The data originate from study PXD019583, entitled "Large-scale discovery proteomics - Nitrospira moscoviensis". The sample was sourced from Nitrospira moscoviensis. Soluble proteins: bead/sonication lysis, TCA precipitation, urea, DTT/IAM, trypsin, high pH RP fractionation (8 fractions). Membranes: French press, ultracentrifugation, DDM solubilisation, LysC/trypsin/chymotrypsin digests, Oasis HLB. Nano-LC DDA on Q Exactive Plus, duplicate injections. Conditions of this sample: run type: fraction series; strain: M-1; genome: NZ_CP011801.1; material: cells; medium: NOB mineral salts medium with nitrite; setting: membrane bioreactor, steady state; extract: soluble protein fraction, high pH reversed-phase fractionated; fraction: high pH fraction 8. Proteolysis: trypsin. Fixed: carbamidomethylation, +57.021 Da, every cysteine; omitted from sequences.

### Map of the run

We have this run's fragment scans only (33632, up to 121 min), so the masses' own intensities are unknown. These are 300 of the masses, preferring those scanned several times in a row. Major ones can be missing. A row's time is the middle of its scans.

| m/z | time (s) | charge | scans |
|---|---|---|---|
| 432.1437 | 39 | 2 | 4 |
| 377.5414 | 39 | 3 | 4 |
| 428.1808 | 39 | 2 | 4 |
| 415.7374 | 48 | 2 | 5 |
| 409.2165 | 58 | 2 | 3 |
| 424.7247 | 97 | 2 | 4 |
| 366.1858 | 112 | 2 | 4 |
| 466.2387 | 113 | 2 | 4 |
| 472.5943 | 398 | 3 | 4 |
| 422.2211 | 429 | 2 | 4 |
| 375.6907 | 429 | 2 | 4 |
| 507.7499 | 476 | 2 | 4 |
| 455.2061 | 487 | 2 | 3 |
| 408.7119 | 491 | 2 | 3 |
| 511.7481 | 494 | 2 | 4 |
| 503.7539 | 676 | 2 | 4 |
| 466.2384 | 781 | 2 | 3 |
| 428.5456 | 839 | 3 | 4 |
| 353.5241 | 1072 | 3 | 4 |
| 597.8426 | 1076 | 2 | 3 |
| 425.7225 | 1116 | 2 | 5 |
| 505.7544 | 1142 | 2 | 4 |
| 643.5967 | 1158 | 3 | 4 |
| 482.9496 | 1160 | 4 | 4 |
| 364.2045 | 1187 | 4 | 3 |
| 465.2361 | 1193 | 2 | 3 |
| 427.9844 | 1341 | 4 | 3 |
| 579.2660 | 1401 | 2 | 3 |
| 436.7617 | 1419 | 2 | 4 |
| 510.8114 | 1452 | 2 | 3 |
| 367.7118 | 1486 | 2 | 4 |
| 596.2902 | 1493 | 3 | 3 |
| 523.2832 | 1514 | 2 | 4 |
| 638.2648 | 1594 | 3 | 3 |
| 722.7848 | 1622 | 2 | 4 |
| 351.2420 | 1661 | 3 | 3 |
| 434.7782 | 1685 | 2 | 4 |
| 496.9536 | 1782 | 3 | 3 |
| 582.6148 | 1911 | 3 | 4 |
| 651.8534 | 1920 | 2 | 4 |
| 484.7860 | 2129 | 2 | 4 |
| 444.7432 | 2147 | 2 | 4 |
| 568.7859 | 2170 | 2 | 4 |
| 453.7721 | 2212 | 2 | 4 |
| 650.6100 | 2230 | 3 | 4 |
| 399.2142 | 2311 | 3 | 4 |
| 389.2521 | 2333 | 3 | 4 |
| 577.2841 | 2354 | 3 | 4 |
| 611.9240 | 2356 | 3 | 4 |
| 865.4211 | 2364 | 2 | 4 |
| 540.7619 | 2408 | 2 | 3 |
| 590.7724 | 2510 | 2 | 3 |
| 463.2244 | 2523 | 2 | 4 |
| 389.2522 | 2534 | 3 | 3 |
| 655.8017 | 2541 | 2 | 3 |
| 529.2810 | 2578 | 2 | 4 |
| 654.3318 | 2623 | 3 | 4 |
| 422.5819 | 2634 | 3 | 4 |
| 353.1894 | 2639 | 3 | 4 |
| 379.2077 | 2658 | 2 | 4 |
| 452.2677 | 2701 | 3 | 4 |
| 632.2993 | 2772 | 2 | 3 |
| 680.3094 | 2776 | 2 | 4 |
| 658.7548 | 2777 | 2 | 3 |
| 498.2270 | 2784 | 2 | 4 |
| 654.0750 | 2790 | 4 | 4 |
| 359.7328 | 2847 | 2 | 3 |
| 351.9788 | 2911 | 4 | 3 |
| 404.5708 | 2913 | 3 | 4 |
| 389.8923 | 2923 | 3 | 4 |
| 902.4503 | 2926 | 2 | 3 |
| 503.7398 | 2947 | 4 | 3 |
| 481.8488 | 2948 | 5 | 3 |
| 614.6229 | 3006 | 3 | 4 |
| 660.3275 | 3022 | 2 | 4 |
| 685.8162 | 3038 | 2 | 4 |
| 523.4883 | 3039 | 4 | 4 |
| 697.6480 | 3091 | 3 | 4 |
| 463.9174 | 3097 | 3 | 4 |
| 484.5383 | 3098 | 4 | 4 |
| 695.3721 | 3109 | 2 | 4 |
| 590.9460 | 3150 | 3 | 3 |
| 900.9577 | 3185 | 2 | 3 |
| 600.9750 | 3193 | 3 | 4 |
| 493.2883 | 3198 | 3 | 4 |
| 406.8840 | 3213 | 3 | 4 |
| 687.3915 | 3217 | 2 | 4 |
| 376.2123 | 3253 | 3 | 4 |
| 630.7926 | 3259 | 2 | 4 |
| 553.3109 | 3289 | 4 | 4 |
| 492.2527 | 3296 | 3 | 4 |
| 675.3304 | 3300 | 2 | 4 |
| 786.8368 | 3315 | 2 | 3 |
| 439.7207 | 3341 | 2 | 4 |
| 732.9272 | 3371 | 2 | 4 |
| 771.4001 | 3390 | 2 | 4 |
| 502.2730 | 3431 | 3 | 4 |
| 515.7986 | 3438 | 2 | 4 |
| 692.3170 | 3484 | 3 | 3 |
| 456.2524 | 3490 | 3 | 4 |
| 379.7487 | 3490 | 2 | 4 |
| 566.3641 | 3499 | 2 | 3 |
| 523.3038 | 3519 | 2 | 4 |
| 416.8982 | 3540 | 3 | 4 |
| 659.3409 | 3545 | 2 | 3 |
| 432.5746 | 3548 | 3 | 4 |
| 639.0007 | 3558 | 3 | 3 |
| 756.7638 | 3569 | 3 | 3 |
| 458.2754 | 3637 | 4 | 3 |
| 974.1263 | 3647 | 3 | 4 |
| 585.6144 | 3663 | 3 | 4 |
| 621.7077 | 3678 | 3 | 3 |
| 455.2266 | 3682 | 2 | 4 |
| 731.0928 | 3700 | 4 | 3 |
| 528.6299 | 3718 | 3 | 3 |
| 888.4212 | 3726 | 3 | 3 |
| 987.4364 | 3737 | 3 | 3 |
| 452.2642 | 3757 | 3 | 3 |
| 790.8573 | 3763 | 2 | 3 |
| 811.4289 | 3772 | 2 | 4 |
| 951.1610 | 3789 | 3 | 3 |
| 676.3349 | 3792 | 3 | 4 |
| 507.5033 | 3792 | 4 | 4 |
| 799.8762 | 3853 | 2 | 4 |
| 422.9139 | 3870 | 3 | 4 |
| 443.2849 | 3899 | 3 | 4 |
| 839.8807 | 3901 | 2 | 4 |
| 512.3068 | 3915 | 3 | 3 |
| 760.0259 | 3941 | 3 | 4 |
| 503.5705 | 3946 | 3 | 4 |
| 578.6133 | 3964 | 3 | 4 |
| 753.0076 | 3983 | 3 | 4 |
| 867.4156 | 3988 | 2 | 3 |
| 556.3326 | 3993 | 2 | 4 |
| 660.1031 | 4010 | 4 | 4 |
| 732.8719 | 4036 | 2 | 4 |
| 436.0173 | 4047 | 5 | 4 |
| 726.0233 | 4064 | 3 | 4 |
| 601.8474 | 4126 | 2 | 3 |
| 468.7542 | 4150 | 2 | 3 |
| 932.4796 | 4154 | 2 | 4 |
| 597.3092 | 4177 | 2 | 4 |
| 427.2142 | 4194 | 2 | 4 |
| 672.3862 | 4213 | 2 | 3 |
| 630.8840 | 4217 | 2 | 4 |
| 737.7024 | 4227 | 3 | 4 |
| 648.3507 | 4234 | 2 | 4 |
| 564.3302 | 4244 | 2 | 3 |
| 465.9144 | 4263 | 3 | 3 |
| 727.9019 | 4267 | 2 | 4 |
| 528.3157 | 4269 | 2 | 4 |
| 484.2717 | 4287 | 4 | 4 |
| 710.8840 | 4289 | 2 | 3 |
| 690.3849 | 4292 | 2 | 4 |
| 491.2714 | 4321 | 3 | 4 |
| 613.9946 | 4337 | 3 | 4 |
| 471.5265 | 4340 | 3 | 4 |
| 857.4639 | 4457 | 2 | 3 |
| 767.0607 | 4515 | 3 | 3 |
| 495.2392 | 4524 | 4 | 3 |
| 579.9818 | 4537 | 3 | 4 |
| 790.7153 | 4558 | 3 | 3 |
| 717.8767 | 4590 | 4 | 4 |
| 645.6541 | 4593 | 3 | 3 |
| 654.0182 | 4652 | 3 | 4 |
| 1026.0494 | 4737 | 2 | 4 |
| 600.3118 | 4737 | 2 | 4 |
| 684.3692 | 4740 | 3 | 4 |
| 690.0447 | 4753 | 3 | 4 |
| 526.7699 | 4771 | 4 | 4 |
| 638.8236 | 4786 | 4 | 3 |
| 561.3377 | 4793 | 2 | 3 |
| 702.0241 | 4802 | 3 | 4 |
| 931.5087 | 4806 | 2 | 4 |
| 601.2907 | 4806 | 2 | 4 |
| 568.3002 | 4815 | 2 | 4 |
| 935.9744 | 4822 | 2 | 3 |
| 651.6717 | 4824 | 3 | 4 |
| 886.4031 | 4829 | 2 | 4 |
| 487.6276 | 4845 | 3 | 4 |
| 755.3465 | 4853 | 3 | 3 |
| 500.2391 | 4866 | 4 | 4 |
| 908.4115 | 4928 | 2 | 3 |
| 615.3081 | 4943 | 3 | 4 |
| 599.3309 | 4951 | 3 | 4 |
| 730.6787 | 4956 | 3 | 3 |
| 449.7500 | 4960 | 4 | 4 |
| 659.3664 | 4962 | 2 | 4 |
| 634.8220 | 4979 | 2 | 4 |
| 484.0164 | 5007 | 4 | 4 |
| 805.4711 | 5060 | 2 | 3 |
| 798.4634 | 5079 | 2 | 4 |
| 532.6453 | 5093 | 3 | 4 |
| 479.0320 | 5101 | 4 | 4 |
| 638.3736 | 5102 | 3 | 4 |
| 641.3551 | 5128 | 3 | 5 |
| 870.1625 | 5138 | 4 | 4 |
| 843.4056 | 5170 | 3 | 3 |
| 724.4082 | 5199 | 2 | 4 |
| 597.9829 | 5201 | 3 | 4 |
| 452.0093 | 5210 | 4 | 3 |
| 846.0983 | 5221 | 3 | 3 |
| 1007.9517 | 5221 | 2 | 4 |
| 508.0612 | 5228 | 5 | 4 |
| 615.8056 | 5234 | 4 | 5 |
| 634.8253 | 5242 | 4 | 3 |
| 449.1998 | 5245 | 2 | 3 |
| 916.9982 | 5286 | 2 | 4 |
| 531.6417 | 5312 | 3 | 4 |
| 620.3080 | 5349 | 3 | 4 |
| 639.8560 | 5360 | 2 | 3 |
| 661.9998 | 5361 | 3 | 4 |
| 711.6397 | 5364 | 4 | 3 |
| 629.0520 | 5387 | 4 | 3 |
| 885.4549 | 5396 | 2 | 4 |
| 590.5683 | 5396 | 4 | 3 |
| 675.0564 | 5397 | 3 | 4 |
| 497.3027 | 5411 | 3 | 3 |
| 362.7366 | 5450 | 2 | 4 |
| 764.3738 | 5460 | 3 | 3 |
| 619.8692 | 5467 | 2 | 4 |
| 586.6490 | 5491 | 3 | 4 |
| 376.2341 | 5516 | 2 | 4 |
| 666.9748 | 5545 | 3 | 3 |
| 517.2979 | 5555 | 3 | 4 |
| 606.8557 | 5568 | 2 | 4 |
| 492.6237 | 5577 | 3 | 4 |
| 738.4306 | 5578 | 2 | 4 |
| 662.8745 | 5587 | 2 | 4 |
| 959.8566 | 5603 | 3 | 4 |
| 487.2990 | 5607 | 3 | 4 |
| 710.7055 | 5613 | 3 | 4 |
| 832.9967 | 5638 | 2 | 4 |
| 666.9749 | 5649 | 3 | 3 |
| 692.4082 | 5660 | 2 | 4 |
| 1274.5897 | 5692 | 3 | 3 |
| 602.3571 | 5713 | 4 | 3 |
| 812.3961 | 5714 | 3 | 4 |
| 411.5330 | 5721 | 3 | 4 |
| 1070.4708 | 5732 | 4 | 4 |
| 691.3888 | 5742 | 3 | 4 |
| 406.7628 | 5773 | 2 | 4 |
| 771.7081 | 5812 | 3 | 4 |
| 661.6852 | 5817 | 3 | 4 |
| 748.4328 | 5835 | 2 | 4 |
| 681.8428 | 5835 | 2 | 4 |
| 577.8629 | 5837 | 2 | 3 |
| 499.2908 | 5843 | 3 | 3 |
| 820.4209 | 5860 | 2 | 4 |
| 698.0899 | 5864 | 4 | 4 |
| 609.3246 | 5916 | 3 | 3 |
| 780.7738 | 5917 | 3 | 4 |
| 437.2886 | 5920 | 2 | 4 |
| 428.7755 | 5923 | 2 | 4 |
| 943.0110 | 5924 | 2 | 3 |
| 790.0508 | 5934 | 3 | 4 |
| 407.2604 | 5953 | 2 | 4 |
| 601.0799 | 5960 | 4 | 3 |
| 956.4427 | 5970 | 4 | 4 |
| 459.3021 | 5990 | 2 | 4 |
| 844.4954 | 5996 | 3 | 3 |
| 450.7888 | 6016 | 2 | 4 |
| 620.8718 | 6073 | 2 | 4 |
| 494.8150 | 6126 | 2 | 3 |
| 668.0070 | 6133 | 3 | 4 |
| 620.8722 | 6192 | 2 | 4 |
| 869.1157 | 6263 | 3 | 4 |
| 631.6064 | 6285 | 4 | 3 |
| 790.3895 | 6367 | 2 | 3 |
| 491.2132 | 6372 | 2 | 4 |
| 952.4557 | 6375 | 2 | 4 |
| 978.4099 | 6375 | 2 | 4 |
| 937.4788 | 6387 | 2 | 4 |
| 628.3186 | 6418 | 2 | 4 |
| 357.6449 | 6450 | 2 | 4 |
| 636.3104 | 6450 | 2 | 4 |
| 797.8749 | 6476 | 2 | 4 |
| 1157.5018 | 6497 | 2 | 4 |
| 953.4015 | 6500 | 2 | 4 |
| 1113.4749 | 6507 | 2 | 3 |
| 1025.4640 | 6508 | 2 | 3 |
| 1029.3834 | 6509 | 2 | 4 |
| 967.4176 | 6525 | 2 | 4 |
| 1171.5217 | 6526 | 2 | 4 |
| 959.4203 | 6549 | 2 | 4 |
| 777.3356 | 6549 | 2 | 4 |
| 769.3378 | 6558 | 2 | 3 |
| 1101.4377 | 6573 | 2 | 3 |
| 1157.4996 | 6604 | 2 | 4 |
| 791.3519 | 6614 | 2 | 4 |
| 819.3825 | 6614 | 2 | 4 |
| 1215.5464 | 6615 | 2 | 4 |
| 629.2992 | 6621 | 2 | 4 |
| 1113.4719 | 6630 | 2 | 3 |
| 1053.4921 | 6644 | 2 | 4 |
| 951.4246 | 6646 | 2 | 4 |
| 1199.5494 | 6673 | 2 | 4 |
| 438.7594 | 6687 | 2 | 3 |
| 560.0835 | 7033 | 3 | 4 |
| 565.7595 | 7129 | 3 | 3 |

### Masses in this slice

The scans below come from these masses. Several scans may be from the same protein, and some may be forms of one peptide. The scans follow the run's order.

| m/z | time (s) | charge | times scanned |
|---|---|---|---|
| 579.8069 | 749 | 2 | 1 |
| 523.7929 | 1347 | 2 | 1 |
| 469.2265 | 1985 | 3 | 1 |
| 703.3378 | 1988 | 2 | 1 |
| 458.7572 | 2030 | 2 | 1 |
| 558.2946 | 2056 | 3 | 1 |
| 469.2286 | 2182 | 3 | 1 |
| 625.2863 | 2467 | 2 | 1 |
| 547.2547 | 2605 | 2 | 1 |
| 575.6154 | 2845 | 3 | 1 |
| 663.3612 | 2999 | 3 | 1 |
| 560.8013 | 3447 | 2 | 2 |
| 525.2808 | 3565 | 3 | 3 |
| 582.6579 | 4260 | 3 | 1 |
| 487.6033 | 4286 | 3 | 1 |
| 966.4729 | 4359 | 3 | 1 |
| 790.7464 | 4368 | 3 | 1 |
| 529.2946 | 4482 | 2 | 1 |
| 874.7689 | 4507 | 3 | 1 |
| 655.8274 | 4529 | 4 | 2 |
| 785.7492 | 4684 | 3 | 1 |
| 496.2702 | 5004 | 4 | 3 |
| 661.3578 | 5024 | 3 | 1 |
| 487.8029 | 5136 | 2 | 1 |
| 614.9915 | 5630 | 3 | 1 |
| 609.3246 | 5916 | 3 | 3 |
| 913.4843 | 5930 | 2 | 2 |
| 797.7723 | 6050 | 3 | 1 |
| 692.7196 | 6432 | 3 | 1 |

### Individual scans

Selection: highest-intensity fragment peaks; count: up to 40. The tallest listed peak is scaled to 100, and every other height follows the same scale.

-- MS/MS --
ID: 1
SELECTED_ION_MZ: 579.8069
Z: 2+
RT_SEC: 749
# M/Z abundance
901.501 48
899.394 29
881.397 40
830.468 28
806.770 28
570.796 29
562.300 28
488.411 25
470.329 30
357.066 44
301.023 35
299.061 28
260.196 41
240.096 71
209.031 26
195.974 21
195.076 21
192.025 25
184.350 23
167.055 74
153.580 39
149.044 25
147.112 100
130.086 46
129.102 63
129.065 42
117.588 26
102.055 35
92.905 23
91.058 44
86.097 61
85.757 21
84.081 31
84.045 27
Identified fragments: y(1) (147.112); y(2) (260.196); y(7) (830.468); y(8) (901.501); y(1)-18 (129.102); y(1)-17 (130.086); b(2)-18 (240.096); b(8)-18 (881.397); a(1) (102.055); parent-18^2+ (570.796); imm E-18 (84.045); imm K-17 (84.081); imm L/I (86.097)
Putative IDs:
* EQAGVREEIK (fairly confident)

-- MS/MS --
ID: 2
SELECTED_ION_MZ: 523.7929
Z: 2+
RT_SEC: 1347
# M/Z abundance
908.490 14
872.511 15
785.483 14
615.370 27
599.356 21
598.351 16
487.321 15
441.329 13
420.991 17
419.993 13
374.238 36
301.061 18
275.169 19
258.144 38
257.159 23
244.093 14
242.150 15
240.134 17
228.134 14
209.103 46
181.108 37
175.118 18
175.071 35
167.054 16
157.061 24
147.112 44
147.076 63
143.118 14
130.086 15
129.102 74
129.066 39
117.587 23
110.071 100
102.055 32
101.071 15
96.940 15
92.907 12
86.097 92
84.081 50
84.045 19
Identified fragments: y(1) (147.112); y(2) (275.169); y(3) (374.238); y(4) (487.321); y(7) (785.483); y(8) (872.511); b(2) (175.071); y(1)-18 (129.102); y(1)-17 (130.086); y(2)-18 (257.159); y(2)-17 (258.144); y(5)-17 (598.351); b(2)-18 (157.061); b(3)-18 (244.093); a(2) (147.076); imm Q-17 (84.045); imm K-17 (84.081); imm L/I (86.097); imm Q (101.071)
Putative IDs:
* SSSGIQIVQK (confident)

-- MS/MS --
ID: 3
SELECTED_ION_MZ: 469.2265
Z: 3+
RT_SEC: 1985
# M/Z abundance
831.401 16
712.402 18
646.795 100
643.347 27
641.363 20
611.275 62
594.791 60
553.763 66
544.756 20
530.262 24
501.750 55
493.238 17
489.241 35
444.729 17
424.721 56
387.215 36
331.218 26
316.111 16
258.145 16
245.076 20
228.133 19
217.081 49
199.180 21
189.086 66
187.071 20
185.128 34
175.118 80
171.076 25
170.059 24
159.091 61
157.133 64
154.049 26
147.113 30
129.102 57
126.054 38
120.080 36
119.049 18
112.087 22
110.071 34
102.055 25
Identified fragments: y(1) (175.118); y(2) (331.218); y(7)^2+ (424.721); y(8)^2+ (489.241); y(9)^2+ (553.763); y(10)^2+ (611.275); y(11)^2+ (646.795); b(2) (185.128); y(4)-17 (530.262); y(5)-17 (643.347); y(9)-18^2+ (544.756); a(2) (157.133); internal AD (187.071); internal SE-28 (189.086); internal SE (217.081); internal DE (245.076); internal ADE (316.111); imm E (102.055); imm R-17 (112.087)
Putative IDs:
* IADEEGMLSERR (confident)

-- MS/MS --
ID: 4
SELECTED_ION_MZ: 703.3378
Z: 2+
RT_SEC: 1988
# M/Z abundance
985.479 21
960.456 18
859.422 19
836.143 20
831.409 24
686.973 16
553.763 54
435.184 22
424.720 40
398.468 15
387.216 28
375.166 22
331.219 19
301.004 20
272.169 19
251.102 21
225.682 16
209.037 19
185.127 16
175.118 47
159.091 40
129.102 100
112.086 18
The same neutral mass as scan 3, in a different charge state and at about the same time. The peaks in common include scan 3's b(2), y(1), y(2), y(7)^2+ and y(9)^2+.
Identified fragments: y(1) (175.118); y(2) (331.219); y(7)^2+ (424.720); y(9)^2+ (553.763); b(2) (185.127); y(7)-17 (831.409); y(8)-17 (960.456); imm R-17 (112.086)
Putative IDs:
* IADEEGMLSERR (fairly confident)

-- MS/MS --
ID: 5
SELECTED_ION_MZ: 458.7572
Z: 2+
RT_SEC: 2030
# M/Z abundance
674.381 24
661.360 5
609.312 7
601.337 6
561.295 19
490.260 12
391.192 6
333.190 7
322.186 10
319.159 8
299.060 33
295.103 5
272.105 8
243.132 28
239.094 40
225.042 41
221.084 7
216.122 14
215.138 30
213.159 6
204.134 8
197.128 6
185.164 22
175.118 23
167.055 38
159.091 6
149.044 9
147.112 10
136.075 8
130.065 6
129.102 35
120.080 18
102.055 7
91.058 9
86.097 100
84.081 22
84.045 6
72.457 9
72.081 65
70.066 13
Identified fragments: y(1) (175.118); y(3) (391.192); y(4) (490.260); y(5) (561.295); y(6) (674.381); b(2) (243.132); a(2) (215.138); imm V (72.081); imm E-18 (84.045); imm L/I (86.097); imm E (102.055)
Putative IDs:
* LELAVSER (confident)

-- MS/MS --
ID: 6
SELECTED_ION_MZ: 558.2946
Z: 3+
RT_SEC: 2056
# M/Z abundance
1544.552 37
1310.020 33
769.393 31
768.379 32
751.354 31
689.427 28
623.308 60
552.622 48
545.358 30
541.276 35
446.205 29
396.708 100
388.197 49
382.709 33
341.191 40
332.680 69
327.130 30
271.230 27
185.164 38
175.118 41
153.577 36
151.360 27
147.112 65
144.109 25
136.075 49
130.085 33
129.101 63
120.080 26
Identified fragments: y(1) (147.112); y(6) (768.379); b(5)^2+ (332.680); b(6)^2+ (396.708); y(1)-18 (129.101); y(1)-17 (130.085); y(5)-17 (623.308); y(6)-17 (751.354); b(6)-17^2+ (388.197); parent-17^3+ (552.622); imm Y (136.075)
Putative IDs:
* HRLEQQLQQYTTK (fairly confident)

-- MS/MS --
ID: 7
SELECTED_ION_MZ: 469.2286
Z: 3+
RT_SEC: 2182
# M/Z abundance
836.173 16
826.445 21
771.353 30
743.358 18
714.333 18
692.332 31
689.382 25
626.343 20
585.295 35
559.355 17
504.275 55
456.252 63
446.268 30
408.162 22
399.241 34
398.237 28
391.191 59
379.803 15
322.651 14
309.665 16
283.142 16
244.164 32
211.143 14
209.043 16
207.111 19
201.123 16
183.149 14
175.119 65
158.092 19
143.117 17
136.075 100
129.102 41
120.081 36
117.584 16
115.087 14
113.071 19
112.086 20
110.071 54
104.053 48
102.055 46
Identified fragments: y(1) (175.119); y(3) (391.191); y(4) (504.275); y(6) (692.332); b(4) (456.252); b(5) (585.295); b(6) (714.333); b(7) (771.353); y(1)-17 (158.092); a(7) (743.358); imm E (102.055); imm M (104.053); imm R-17 (112.086)
Putative IDs:
* RIADEEGMLSER (confident)

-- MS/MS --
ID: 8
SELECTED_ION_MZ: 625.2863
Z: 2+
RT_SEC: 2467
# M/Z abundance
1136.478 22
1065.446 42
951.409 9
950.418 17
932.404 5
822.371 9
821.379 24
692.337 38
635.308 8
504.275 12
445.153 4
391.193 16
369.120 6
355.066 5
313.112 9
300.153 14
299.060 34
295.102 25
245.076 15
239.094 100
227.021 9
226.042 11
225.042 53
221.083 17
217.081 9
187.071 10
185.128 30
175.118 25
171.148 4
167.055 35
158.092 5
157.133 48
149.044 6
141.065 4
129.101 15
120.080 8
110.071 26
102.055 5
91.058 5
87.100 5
Relative to scan 7, this peptide measures about 156.11 Da lighter. Recurring here: scan 7's y(1), y(3), y(4) and y(6). Moved by the same mass: scan 7's b(4) to 300.153 (b(3) here).
Identified fragments: y(1) (175.118); y(3) (391.193); y(4) (504.275); y(5) (635.308); y(6) (692.337); y(7) (821.379); y(8) (950.418); y(9) (1065.446); y(10) (1136.478); b(2) (185.128); b(3) (300.153); y(1)-17 (158.092); y(8)-18 (932.404); a(2) (157.133); internal AD (187.071); internal SE (217.081); internal DE (245.076); internal ADEE (445.153); imm E (102.055)
Putative IDs:
* IADEEGMLSER (confident)

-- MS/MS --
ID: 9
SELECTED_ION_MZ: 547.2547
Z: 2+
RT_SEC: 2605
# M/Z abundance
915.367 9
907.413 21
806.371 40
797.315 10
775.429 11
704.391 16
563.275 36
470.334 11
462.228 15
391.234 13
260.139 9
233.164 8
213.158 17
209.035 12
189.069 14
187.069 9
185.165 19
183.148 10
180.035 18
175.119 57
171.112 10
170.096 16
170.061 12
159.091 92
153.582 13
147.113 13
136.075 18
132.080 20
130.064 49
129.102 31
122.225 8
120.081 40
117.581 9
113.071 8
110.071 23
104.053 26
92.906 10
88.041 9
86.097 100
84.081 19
Identified fragments: y(1) (175.119); y(4) (462.228); y(5) (563.275); y(7) (806.371); y(8) (907.413); a(2) (260.139); imm W (159.091)
Putative IDs:
* WTGWTTADR (confident)

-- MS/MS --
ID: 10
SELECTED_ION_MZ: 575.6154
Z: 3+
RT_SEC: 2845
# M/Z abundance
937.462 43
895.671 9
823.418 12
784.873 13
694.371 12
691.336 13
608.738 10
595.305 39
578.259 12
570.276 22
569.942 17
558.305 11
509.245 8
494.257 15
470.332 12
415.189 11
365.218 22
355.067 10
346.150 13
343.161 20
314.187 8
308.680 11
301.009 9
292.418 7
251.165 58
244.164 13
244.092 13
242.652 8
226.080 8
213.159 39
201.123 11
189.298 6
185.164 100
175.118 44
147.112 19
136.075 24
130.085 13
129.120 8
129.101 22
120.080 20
Identified fragments: y(1) (175.118); y(4)^2+ (251.165); y(5)^2+ (308.680); y(13)^2+ (784.873); b(3) (415.189); b(4) (578.259); b(5) (691.336); y(2)-17 (314.187); y(4)-17^2+ (242.652); y(9)-17^2+ (509.245); parent-17^3+ (569.942); imm Y (136.075); parent-17^3+ isotope (570.276)
Putative IDs:
* REEYLASMEDGLRR (confident)

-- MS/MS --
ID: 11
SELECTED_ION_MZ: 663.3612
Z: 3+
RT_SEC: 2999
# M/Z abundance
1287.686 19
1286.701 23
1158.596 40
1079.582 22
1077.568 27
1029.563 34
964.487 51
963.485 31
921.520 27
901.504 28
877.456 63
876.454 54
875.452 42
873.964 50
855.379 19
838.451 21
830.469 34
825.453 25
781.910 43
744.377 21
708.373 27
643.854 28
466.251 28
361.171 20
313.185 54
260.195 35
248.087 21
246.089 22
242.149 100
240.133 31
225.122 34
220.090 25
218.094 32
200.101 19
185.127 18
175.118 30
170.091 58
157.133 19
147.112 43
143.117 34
Compared with scan 1, this peptide measures about 829.46 Da heavier. Recurring here: scan 1's y(1), y(2) and y(8).
Identified fragments: y(1) (147.112); y(2) (260.195); y(8) (901.504); y(9) (1029.563); y(11) (1286.701); y(11)^2+ (643.854); y(12)^2+ (708.373); y(13)^2+ (781.910); y(14)^2+ (838.451); y(15)^2+ (873.964); b(2) (242.149); b(3) (313.185); b(7) (830.469); b(10) (1158.596); b(2)-17 (225.122); internal AL-28 (157.133); internal AL (185.127); internal QA (200.101)
Putative IDs:
* LQALFEKEQAGVREEIK (confident)

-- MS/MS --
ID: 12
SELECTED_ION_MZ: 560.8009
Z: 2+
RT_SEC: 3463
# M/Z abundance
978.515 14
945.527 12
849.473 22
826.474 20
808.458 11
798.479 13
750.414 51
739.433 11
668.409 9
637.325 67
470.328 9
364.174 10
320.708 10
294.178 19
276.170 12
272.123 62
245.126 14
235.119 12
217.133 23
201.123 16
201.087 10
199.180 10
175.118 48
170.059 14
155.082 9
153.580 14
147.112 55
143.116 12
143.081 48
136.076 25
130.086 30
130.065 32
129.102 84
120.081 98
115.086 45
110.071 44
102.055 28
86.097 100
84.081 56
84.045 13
Identified fragments: y(1) (175.118); y(5) (637.325); y(6) (750.414); y(7) (849.473); y(8) (978.515); b(2) (143.081); b(3) (272.123); a(2) (115.086); internal AE (201.087); imm E-18 (84.045); imm L/I (86.097); imm E (102.055); imm Y (136.076)
Putative IDs:
* AAEVLGYLER (confident)

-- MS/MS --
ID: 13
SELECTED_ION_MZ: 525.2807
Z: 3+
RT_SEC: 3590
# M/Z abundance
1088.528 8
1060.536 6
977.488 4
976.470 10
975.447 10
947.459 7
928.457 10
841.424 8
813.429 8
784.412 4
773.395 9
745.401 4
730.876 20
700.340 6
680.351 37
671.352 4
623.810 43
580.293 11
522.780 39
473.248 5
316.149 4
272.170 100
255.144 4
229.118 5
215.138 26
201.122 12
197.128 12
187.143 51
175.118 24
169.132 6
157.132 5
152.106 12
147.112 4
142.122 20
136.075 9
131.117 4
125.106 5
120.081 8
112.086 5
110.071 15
Identified fragments: y(1) (175.118); y(2) (272.170); y(8)^2+ (473.248); y(9)^2+ (522.780); y(10)^2+ (580.293); y(11)^2+ (623.810); y(12)^2+ (680.351); y(13)^2+ (730.876); b(2) (215.138); b(8) (773.395); y(2)-17 (255.144); y(6)-17 (784.412); y(7)-17 (841.424); y(8)-17 (928.457); y(12)-18^2+ (671.352); b(2)-18 (197.128); a(2) (187.143); a(8) (745.401); internal IS (201.122); internal ISD (316.149); imm R-17 (112.086); imm F (120.081)
Putative IDs:
* LTISDVSGPFREPR (confident)

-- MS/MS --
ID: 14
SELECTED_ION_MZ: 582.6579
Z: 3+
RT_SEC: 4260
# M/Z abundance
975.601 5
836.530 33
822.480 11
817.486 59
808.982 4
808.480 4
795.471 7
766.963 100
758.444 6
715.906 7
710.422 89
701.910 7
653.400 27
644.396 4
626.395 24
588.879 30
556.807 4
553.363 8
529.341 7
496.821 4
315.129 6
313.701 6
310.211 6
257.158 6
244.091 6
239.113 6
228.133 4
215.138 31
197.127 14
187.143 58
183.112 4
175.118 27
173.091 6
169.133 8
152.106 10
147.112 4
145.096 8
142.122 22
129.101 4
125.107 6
Identified fragments: nothing assigned
Putative IDs: unknown

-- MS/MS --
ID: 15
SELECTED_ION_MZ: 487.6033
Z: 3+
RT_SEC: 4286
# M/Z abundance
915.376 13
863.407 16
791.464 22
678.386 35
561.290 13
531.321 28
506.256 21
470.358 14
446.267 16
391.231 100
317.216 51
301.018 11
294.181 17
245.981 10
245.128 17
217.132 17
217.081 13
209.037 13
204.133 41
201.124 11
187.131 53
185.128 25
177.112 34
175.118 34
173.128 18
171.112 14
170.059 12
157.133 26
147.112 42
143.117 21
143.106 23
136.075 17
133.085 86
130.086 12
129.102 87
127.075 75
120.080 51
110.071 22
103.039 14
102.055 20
Identified fragments: y(1) (147.112); y(2) (294.181); y(3) (391.231); y(4) (506.256); y(7) (863.407); y(1)-18 (129.102); y(1)-17 (130.086); imm E (102.055); imm F (120.080)
Putative IDs:
* VKVSIADELDPFK (fairly confident)

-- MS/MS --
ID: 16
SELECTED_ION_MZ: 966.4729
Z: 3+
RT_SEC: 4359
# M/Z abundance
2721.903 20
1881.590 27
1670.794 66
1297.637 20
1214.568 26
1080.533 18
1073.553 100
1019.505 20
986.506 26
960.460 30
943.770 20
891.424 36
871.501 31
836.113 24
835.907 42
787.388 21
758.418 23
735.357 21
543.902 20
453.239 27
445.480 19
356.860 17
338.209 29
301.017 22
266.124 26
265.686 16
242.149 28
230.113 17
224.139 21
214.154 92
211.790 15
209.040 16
Identified fragments: y(6) (758.418); y(7) (871.501); y(9) (1073.553); y(11) (1297.637); y(13)^2+ (787.388); y(14) (1670.794); y(14)^2+ (835.907); b(2) (242.149); b(8) (960.460); y(15)-17^2+ (891.424); b(2)-18 (224.139); b(3)-17 (338.209); b(4)-17 (453.239); a(2) (214.154); internal QH (266.124)
Putative IDs:
* QLLDFSQQHQPEFSHSDINQVIER isolated at M+2 (fairly confident)

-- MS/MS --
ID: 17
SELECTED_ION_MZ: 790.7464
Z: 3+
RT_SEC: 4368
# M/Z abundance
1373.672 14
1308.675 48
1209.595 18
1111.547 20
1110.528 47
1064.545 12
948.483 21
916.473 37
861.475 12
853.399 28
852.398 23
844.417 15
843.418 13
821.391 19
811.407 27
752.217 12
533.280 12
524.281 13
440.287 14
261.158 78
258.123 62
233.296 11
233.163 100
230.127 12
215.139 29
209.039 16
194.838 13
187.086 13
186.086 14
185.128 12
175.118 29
Identified fragments: y(1) (175.118); y(7) (821.391); y(15)^2+ (843.418); y(17)^2+ (948.483); b(2) (261.158); y(10)-18 (1110.528); y(10)-17 (1111.547); y(12)-64 (1308.675); y(15)-64^2+ (811.407); y(17)-64^2+ (916.473); a(2) (233.163); internal GQ (186.086); internal IT (215.139); internal PLGQQ (524.281)
Putative IDs:
* LFITPLGQQPFHAVNQVGTM[+15.9949]R (fairly confident)

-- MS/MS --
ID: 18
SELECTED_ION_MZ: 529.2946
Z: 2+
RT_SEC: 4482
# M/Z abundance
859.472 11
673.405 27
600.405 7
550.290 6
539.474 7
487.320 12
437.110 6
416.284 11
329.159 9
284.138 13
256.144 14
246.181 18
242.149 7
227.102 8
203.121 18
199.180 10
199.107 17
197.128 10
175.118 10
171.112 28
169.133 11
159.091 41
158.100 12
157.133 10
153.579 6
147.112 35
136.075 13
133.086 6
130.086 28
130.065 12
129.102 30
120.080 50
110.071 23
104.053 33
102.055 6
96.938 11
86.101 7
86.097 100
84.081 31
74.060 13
Identified fragments: y(1) (147.112); y(2) (246.181); y(4) (416.284); y(5) (487.320); y(6) (673.405); y(7) (859.472); b(2) (199.107); y(1)-18 (129.102); y(1)-17 (130.086); a(1) (74.060); a(2) (171.112); internal AAV (242.149); internal WAA (329.159); imm K-17 (84.081); imm W (159.091)
Putative IDs:
* TPWWAAVVK (confident)

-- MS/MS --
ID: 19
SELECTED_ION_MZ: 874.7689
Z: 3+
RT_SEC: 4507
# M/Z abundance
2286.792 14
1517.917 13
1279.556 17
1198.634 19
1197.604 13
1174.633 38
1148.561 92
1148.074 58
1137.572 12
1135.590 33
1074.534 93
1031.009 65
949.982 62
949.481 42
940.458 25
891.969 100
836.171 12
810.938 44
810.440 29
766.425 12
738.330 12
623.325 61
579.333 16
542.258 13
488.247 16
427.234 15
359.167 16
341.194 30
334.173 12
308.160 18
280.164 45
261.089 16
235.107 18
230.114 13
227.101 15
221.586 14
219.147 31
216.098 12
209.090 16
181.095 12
Identified fragments: y(5) (579.333); y(10) (1135.590); y(14)^2+ (810.440); y(15)^2+ (891.969); y(16)^2+ (949.481); y(17)^2+ (1031.009); y(18)^2+ (1074.534); y(19)^2+ (1148.074); y(20)^2+ (1197.604); b(2) (227.101); b(2)-18 (209.090); b(3)-18 (308.160); b(5)-18 (542.258); internal FS (235.107); internal VFS (334.173); internal TWA (359.167); y(14)^2+ isotope (810.938); y(16)^2+ isotope (949.982)
Putative IDs:
* EPVFSYDYSIQRPTWATPHGLR isolated at M+2 (fairly confident)

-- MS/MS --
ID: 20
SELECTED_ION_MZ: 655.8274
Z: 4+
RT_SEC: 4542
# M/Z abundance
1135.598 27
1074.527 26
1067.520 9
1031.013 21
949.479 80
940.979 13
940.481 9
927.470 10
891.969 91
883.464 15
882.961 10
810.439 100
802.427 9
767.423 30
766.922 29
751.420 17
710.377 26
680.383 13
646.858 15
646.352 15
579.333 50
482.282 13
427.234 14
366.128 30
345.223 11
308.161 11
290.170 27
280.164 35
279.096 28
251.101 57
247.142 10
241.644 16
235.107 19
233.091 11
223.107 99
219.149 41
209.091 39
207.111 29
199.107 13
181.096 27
Identified fragments: y(3) (345.223); y(4) (482.282); y(4)^2+ (241.644); y(5) (579.333); y(5)^2+ (290.170); y(6) (680.383); y(7) (751.420); y(10) (1135.598); y(11)^2+ (646.352); y(12)^2+ (710.377); y(13)^2+ (766.922); y(14)^2+ (810.439); y(15)^2+ (891.969); y(16)^2+ (949.479); y(17)^2+ (1031.013); y(18)^2+ (1074.527); y(15)-18^2+ (882.961); y(15)-17^2+ (883.464); y(16)-18^2+ (940.481); b(2)-18 (209.091); b(3)-18 (308.161); a(2) (199.107); internal FS-28 (207.111); internal VF-28 (219.149); internal SY-28 (223.107); internal SY-18 (233.091); internal FS (235.107); internal VF (247.142); internal SY (251.101); internal YD (279.096); internal SYD (366.128); y(11)^2+ isotope (646.858); y(13)^2+ isotope (767.423); y(16)-18^2+ isotope (940.979)
Putative IDs:
* EPVFSYDYSIQRPTWATPHGLR (confident)

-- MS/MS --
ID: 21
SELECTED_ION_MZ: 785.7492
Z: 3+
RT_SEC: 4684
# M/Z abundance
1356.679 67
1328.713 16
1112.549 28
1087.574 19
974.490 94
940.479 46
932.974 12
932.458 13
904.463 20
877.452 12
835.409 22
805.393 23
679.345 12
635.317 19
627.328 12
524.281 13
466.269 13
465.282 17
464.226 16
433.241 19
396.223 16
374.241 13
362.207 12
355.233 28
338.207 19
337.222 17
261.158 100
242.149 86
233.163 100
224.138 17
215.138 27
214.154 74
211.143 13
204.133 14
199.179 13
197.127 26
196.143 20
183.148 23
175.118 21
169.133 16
Identified fragments: y(1) (175.118); y(4) (464.226); y(7) (805.393); y(8) (904.463); y(10) (1112.549); y(12) (1356.679); y(15)^2+ (835.409); y(17)^2+ (940.479); b(2) (261.158); b(3) (374.241); a(2) (233.163); internal FIT (362.207); internal PLGQ (396.223); internal PLGQQ (524.281)
Putative IDs:
* LFITPLGQQPFHAVNQVGTMR isolated at M+1 (confident)

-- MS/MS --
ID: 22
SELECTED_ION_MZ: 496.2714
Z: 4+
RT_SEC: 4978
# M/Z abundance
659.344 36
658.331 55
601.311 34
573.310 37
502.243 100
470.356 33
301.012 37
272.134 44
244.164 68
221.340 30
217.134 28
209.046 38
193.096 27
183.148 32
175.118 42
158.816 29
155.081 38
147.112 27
Identified fragments: y(1) (147.112); y(2) (244.164); b(2) (272.134); b(4) (502.243); b(5) (601.311); b(6) (658.331); internal GP (155.081)
Putative IDs:
* RDVMVGPFTGPLAHLFPK (fairly confident)

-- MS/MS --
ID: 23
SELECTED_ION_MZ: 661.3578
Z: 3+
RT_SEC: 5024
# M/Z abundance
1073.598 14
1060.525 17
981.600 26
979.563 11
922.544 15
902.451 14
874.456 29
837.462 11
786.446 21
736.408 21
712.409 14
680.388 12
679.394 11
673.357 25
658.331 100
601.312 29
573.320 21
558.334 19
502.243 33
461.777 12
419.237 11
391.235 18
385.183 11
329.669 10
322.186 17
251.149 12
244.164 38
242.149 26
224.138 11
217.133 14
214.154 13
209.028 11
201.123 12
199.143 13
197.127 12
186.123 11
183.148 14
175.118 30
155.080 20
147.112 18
Same neutral mass as scan 22, in a different charge state. Recurring here: that scan's b(4), b(5), b(6), y(1) and y(2).
Identified fragments: y(1) (147.112); y(2) (244.164); y(3) (391.235); y(6) (712.409); y(8) (922.544); y(8)^2+ (461.777); y(9) (979.563); b(4) (502.243); b(5) (601.312); b(6) (658.331); b(6)^2+ (329.669); b(8) (902.451); b(10) (1060.525); a(8) (874.456); internal GP (155.080); internal HL (251.149); internal LAH (322.186); internal PLAH (419.237); internal PLAHLF (679.394)
Putative IDs:
* RDVMVGPFTGPLAHLFPK (confident)

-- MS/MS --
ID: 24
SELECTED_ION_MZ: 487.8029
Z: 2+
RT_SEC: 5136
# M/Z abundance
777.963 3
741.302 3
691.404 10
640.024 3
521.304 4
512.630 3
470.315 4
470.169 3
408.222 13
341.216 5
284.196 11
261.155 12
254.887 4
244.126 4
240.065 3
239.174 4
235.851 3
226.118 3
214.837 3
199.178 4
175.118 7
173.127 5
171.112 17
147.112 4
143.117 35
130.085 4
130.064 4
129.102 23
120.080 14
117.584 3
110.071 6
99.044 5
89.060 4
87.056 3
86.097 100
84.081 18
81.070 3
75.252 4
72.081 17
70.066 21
Identified fragments: y(1) (147.112); y(2) (261.155); y(3) (408.222); y(4) (521.304); y(6) (691.404); b(2) (171.112); b(3) (284.196); b(4) (341.216); y(1)-18 (129.102); y(1)-17 (130.085); y(2)-17 (244.126); a(2) (143.117); imm K-17 (84.081); imm L/I (86.097); imm N (87.056); imm F (120.080)
Putative IDs:
* GLLGLIFNK (confident)

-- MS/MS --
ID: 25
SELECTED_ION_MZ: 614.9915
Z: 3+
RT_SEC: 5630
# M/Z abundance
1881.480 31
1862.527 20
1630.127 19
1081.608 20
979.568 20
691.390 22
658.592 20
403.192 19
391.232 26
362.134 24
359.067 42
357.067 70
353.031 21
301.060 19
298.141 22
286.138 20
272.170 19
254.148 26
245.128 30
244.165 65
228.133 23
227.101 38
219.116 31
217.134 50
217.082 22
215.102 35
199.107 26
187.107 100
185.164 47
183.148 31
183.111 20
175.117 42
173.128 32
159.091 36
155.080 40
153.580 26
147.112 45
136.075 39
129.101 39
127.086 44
Identified fragments: y(1) (147.112); y(2) (244.165); y(3) (391.232); y(9) (979.568); b(2) (215.102); b(3) (362.134); y(1)-18 (129.101); b(3)-64 (298.141); a(2) (187.107); internal VGP (254.148)
Putative IDs:
* DVM[+15.9949]VGPFTGPLAHLFPK isolated at M+1 (fairly confident)

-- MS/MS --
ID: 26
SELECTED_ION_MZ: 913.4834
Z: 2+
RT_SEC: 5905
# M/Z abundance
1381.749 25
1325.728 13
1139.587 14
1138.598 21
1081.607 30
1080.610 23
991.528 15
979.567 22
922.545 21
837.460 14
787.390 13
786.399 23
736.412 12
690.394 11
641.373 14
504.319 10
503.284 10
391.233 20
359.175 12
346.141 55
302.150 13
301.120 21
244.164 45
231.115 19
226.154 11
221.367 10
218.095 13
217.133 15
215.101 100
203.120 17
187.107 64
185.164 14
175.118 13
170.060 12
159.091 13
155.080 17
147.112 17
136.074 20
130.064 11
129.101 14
Compared with scan 23, the neutral mass is about 156.10 Da lighter. Recurring here: that scan's y(1), y(2), y(3), y(8) and y(9). Moved by the same mass: that scan's b(4) to 346.141 (b(3) here).
Identified fragments: y(1) (147.112); y(2) (244.164); y(3) (391.233); y(4) (504.319); y(5) (641.373); y(8) (922.545); y(9) (979.567); y(10) (1080.610); y(13) (1381.749); b(2) (215.101); b(3) (346.141); y(1)-18 (129.101); y(2)-18 (226.154); a(2) (187.107); internal GP (155.080); internal VM-28 (203.120); internal VM (231.115); internal GPF (302.150); y(10) isotope (1081.607)
Putative IDs:
* DVMVGPFTGPLAHLFPK (confident)

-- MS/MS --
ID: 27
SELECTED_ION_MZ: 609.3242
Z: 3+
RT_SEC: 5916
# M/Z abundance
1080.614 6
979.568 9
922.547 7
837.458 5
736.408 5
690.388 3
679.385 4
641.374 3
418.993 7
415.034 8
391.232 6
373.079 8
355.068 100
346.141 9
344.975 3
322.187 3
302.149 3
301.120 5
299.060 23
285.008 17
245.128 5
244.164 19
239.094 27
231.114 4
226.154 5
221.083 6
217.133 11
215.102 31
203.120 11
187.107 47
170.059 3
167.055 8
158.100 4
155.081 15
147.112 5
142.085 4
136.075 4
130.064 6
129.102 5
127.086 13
Same neutral mass as scan 26, in a different charge state and at about the same time. Recurring here: scan 26's b(3), y(1), y(2), y(3), y(5), y(8), y(9) and y(10).
Identified fragments: y(1) (147.112); y(2) (244.164); y(3) (391.232); y(5) (641.374); y(8) (922.547); y(9) (979.568); y(10) (1080.614); b(2) (215.102); b(3) (346.141); y(1)-18 (129.102); y(2)-18 (226.154); a(2) (187.107); internal GPF (302.149); internal LAH (322.187); internal PLAHLF (679.385)
Putative IDs:
* DVMVGPFTGPLAHLFPK (confident)

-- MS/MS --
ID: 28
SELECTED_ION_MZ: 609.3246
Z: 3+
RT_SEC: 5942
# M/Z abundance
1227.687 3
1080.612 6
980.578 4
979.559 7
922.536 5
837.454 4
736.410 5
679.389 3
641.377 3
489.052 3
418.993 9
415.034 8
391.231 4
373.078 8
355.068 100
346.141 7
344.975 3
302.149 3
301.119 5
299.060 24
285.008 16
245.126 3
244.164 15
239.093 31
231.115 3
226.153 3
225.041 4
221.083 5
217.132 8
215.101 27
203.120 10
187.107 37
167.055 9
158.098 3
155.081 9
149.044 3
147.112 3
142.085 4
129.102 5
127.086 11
Same neutral mass as scan 26, at another charge. Shared peaks include that scan's b(3), y(1), y(2), y(3), y(5), y(8), y(9) and y(10).
Identified fragments: y(1) (147.112); y(2) (244.164); y(3) (391.231); y(5) (641.377); y(8) (922.536); y(9) (979.559); y(10) (1080.612); y(11) (1227.687); b(2) (215.101); b(3) (346.141); y(1)-18 (129.102); y(2)-18 (226.153); a(2) (187.107); internal GPF (302.149); internal PLAHLF (679.389)
Putative IDs:
* DVMVGPFTGPLAHLFPK (confident)

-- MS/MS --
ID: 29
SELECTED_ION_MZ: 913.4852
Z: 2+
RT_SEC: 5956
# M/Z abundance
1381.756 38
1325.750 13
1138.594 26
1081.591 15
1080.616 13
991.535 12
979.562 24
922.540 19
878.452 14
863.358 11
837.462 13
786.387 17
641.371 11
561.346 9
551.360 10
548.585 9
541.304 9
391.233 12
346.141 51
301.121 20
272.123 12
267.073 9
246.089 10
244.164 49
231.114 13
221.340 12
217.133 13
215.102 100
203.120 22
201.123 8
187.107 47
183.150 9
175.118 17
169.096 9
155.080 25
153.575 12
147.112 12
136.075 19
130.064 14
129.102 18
The same precursor as scan 26. Recurring here: that scan's y(1), y(2), y(3), y(5), y(8), y(9), y(10) and y(13).
Identified fragments: y(1) (147.112); y(2) (244.164); y(3) (391.233); y(5) (641.371); y(8) (922.540); y(9) (979.562); y(10) (1080.616); y(13) (1381.756); b(2) (215.102); b(3) (346.141); y(1)-18 (129.102); a(2) (187.107); internal GP (155.080); internal VM-28 (203.120); internal VM (231.114)
Putative IDs:
* DVMVGPFTGPLAHLFPK (confident)

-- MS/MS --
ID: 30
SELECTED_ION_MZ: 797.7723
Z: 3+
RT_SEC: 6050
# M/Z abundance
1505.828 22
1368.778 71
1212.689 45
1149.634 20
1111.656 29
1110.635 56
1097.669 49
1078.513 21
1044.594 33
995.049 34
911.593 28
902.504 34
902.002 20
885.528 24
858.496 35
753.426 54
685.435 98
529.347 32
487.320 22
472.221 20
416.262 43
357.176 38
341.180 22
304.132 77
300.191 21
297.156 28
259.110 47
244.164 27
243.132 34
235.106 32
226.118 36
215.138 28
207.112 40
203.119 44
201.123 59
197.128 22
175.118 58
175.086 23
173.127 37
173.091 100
Identified fragments: y(1) (175.118); y(4) (416.262); y(5) (529.347); y(7) (685.435); y(9) (911.593); y(11) (1097.669); y(12) (1212.689); y(14) (1368.778); y(15) (1505.828); y(15)^2+ (753.426); y(17)^2+ (858.496); y(18)^2+ (902.002); y(20)^2+ (995.049); y(21)^2+ (1044.594); b(2) (173.091); b(3) (304.132); b(5)-18 (472.221); internal EI-28 (215.138); internal EI (243.132); y(18)^2+ isotope (902.504)
Putative IDs:
* TAMVSVSPLHGVDGEILGVLGIAR (confident)

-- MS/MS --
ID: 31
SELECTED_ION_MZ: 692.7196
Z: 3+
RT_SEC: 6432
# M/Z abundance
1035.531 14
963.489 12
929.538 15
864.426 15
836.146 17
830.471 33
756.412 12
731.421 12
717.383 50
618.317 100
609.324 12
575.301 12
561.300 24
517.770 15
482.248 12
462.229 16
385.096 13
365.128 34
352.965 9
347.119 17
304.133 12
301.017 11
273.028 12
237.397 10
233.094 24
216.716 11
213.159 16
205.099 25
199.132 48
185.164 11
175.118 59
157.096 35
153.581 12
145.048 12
Identified fragments: y(1) (175.118); y(4) (462.229); y(5) (561.300); y(6) (618.317); y(7) (717.383); y(8) (830.471); y(9) (929.538); b(2) (233.094); b(3) (304.133); b(8) (864.426); b(9) (963.489); a(2) (205.099); internal VG (157.096); internal LV-28 (185.164); internal LV (213.159)
Putative IDs:
* TMAFTQALVALVLVGVATDR (confident)

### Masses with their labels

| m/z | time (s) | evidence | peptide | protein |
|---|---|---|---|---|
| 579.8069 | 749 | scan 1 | EQAGVREEIK | Uncharacterized protein (A0A0K2G9K5) |
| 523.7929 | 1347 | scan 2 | SSSGIQIVQK | site-specific DNA-methyltransferase (adenine-specific) (A0A0K2GBR2) |
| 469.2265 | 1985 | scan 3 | IADEEGMLSERR | Uncharacterized protein (A0A0K2G9K5) |
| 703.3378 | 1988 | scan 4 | IADEEGMLSERR | Uncharacterized protein (A0A0K2G9K5) |
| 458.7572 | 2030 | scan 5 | LELAVSER | histidine kinase (A0A0K2GGD8) |
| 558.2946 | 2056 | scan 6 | HRLEQQLQQYTTK | histidine kinase (A0A0K2GGD8) |
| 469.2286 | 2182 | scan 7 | RIADEEGMLSER | Uncharacterized protein (A0A0K2G9K5) |
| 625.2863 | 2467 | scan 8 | IADEEGMLSER | Uncharacterized protein (A0A0K2G9K5) |
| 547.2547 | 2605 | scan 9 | WTGWTTADR | Uncharacterized protein (A0A0K2GD89) |
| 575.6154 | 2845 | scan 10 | REEYLASMEDGLRR | histidine kinase (A0A0K2GGD8) |
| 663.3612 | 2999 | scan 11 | LQALFEKEQAGVREEIK | Uncharacterized protein (A0A0K2G9K5) |
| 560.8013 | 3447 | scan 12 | AAEVLGYLER | histidine kinase (A0A0K2GGD8) |
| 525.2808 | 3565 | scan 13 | LTISDVSGPFREPR | Uncharacterized protein (A0A0K2G9K5) |
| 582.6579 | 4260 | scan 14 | not assigned | - |
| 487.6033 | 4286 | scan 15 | VKVSIADELDPFK | Uncharacterized protein (A0A0K2G9K5) |
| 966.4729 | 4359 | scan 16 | QLLDFSQQHQPEFSHSDINQVIER isolated at M+2 | histidine kinase (A0A0K2GGD8) |
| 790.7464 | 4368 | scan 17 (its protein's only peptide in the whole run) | LFITPLGQQPFHAVNQVGTM[+15.9949]R | Uncharacterized protein (A0A0K2G9E6) (rests on one peptide) |
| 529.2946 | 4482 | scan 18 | TPWWAAVVK | histidine kinase (A0A0K2GGD8) |
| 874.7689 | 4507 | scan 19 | EPVFSYDYSIQRPTWATPHGLR isolated at M+2 | Uncharacterized protein (A0A0K2G9K5) |
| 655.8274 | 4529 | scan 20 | EPVFSYDYSIQRPTWATPHGLR | Uncharacterized protein (A0A0K2G9K5) |
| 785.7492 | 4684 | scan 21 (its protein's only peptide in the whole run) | LFITPLGQQPFHAVNQVGTMR isolated at M+1 | Uncharacterized protein (A0A0K2G9E6) (rests on one peptide) |
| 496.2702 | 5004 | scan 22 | RDVMVGPFTGPLAHLFPK | Uncharacterized protein (A0A0K2G9K5) |
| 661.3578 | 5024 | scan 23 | RDVMVGPFTGPLAHLFPK | Uncharacterized protein (A0A0K2G9K5) |
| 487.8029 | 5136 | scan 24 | GLLGLIFNK | site-specific DNA-methyltransferase (adenine-specific) (A0A0K2GBR2) |
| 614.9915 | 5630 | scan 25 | DVM[+15.9949]VGPFTGPLAHLFPK isolated at M+1 | Uncharacterized protein (A0A0K2G9K5) |
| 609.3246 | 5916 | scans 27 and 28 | DVMVGPFTGPLAHLFPK | Uncharacterized protein (A0A0K2G9K5) |
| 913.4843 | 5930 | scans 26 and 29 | DVMVGPFTGPLAHLFPK | Uncharacterized protein (A0A0K2G9K5) |
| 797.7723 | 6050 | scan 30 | TAMVSVSPLHGVDGEILGVLGIAR | histidine kinase (A0A0K2GGD8) |
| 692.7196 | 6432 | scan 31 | TMAFTQALVALVLVGVATDR | Uncharacterized protein (A0A0K2GD89) |

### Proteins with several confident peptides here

- Scans 1, 3, 4, 7, 8, 11, 13, 15, 19, 20, 22, 23, 25, 26, 27, 28 and 29: 10 peptides of Uncharacterized protein (NITMOv2_1108, A0A0K2G9K5). These scans cover residues 8-56 and 87-133 of its 138 residues.
- Scans 2 and 24: 2 peptides of site-specific DNA-methyltransferase (adenine-specific) (NITMOv2_1889, A0A0K2GBR2). These scans cover residues 2-11 and 89-97 of its 501 residues.
- Scans 5, 6, 10, 12, 16, 18 and 30: 7 peptides of histidine kinase (NITMOv2_3631, A0A0K2GGD8). These scans cover residues 169-177, 476-485, 537-557, 791-814, 870-883 and 890-913 of its 1059 residues.
- Scans 9 and 31: 2 peptides of Uncharacterized protein (NITMOv2_2498, A0A0K2GD89). These scans cover residues 155-183 of its 430 residues.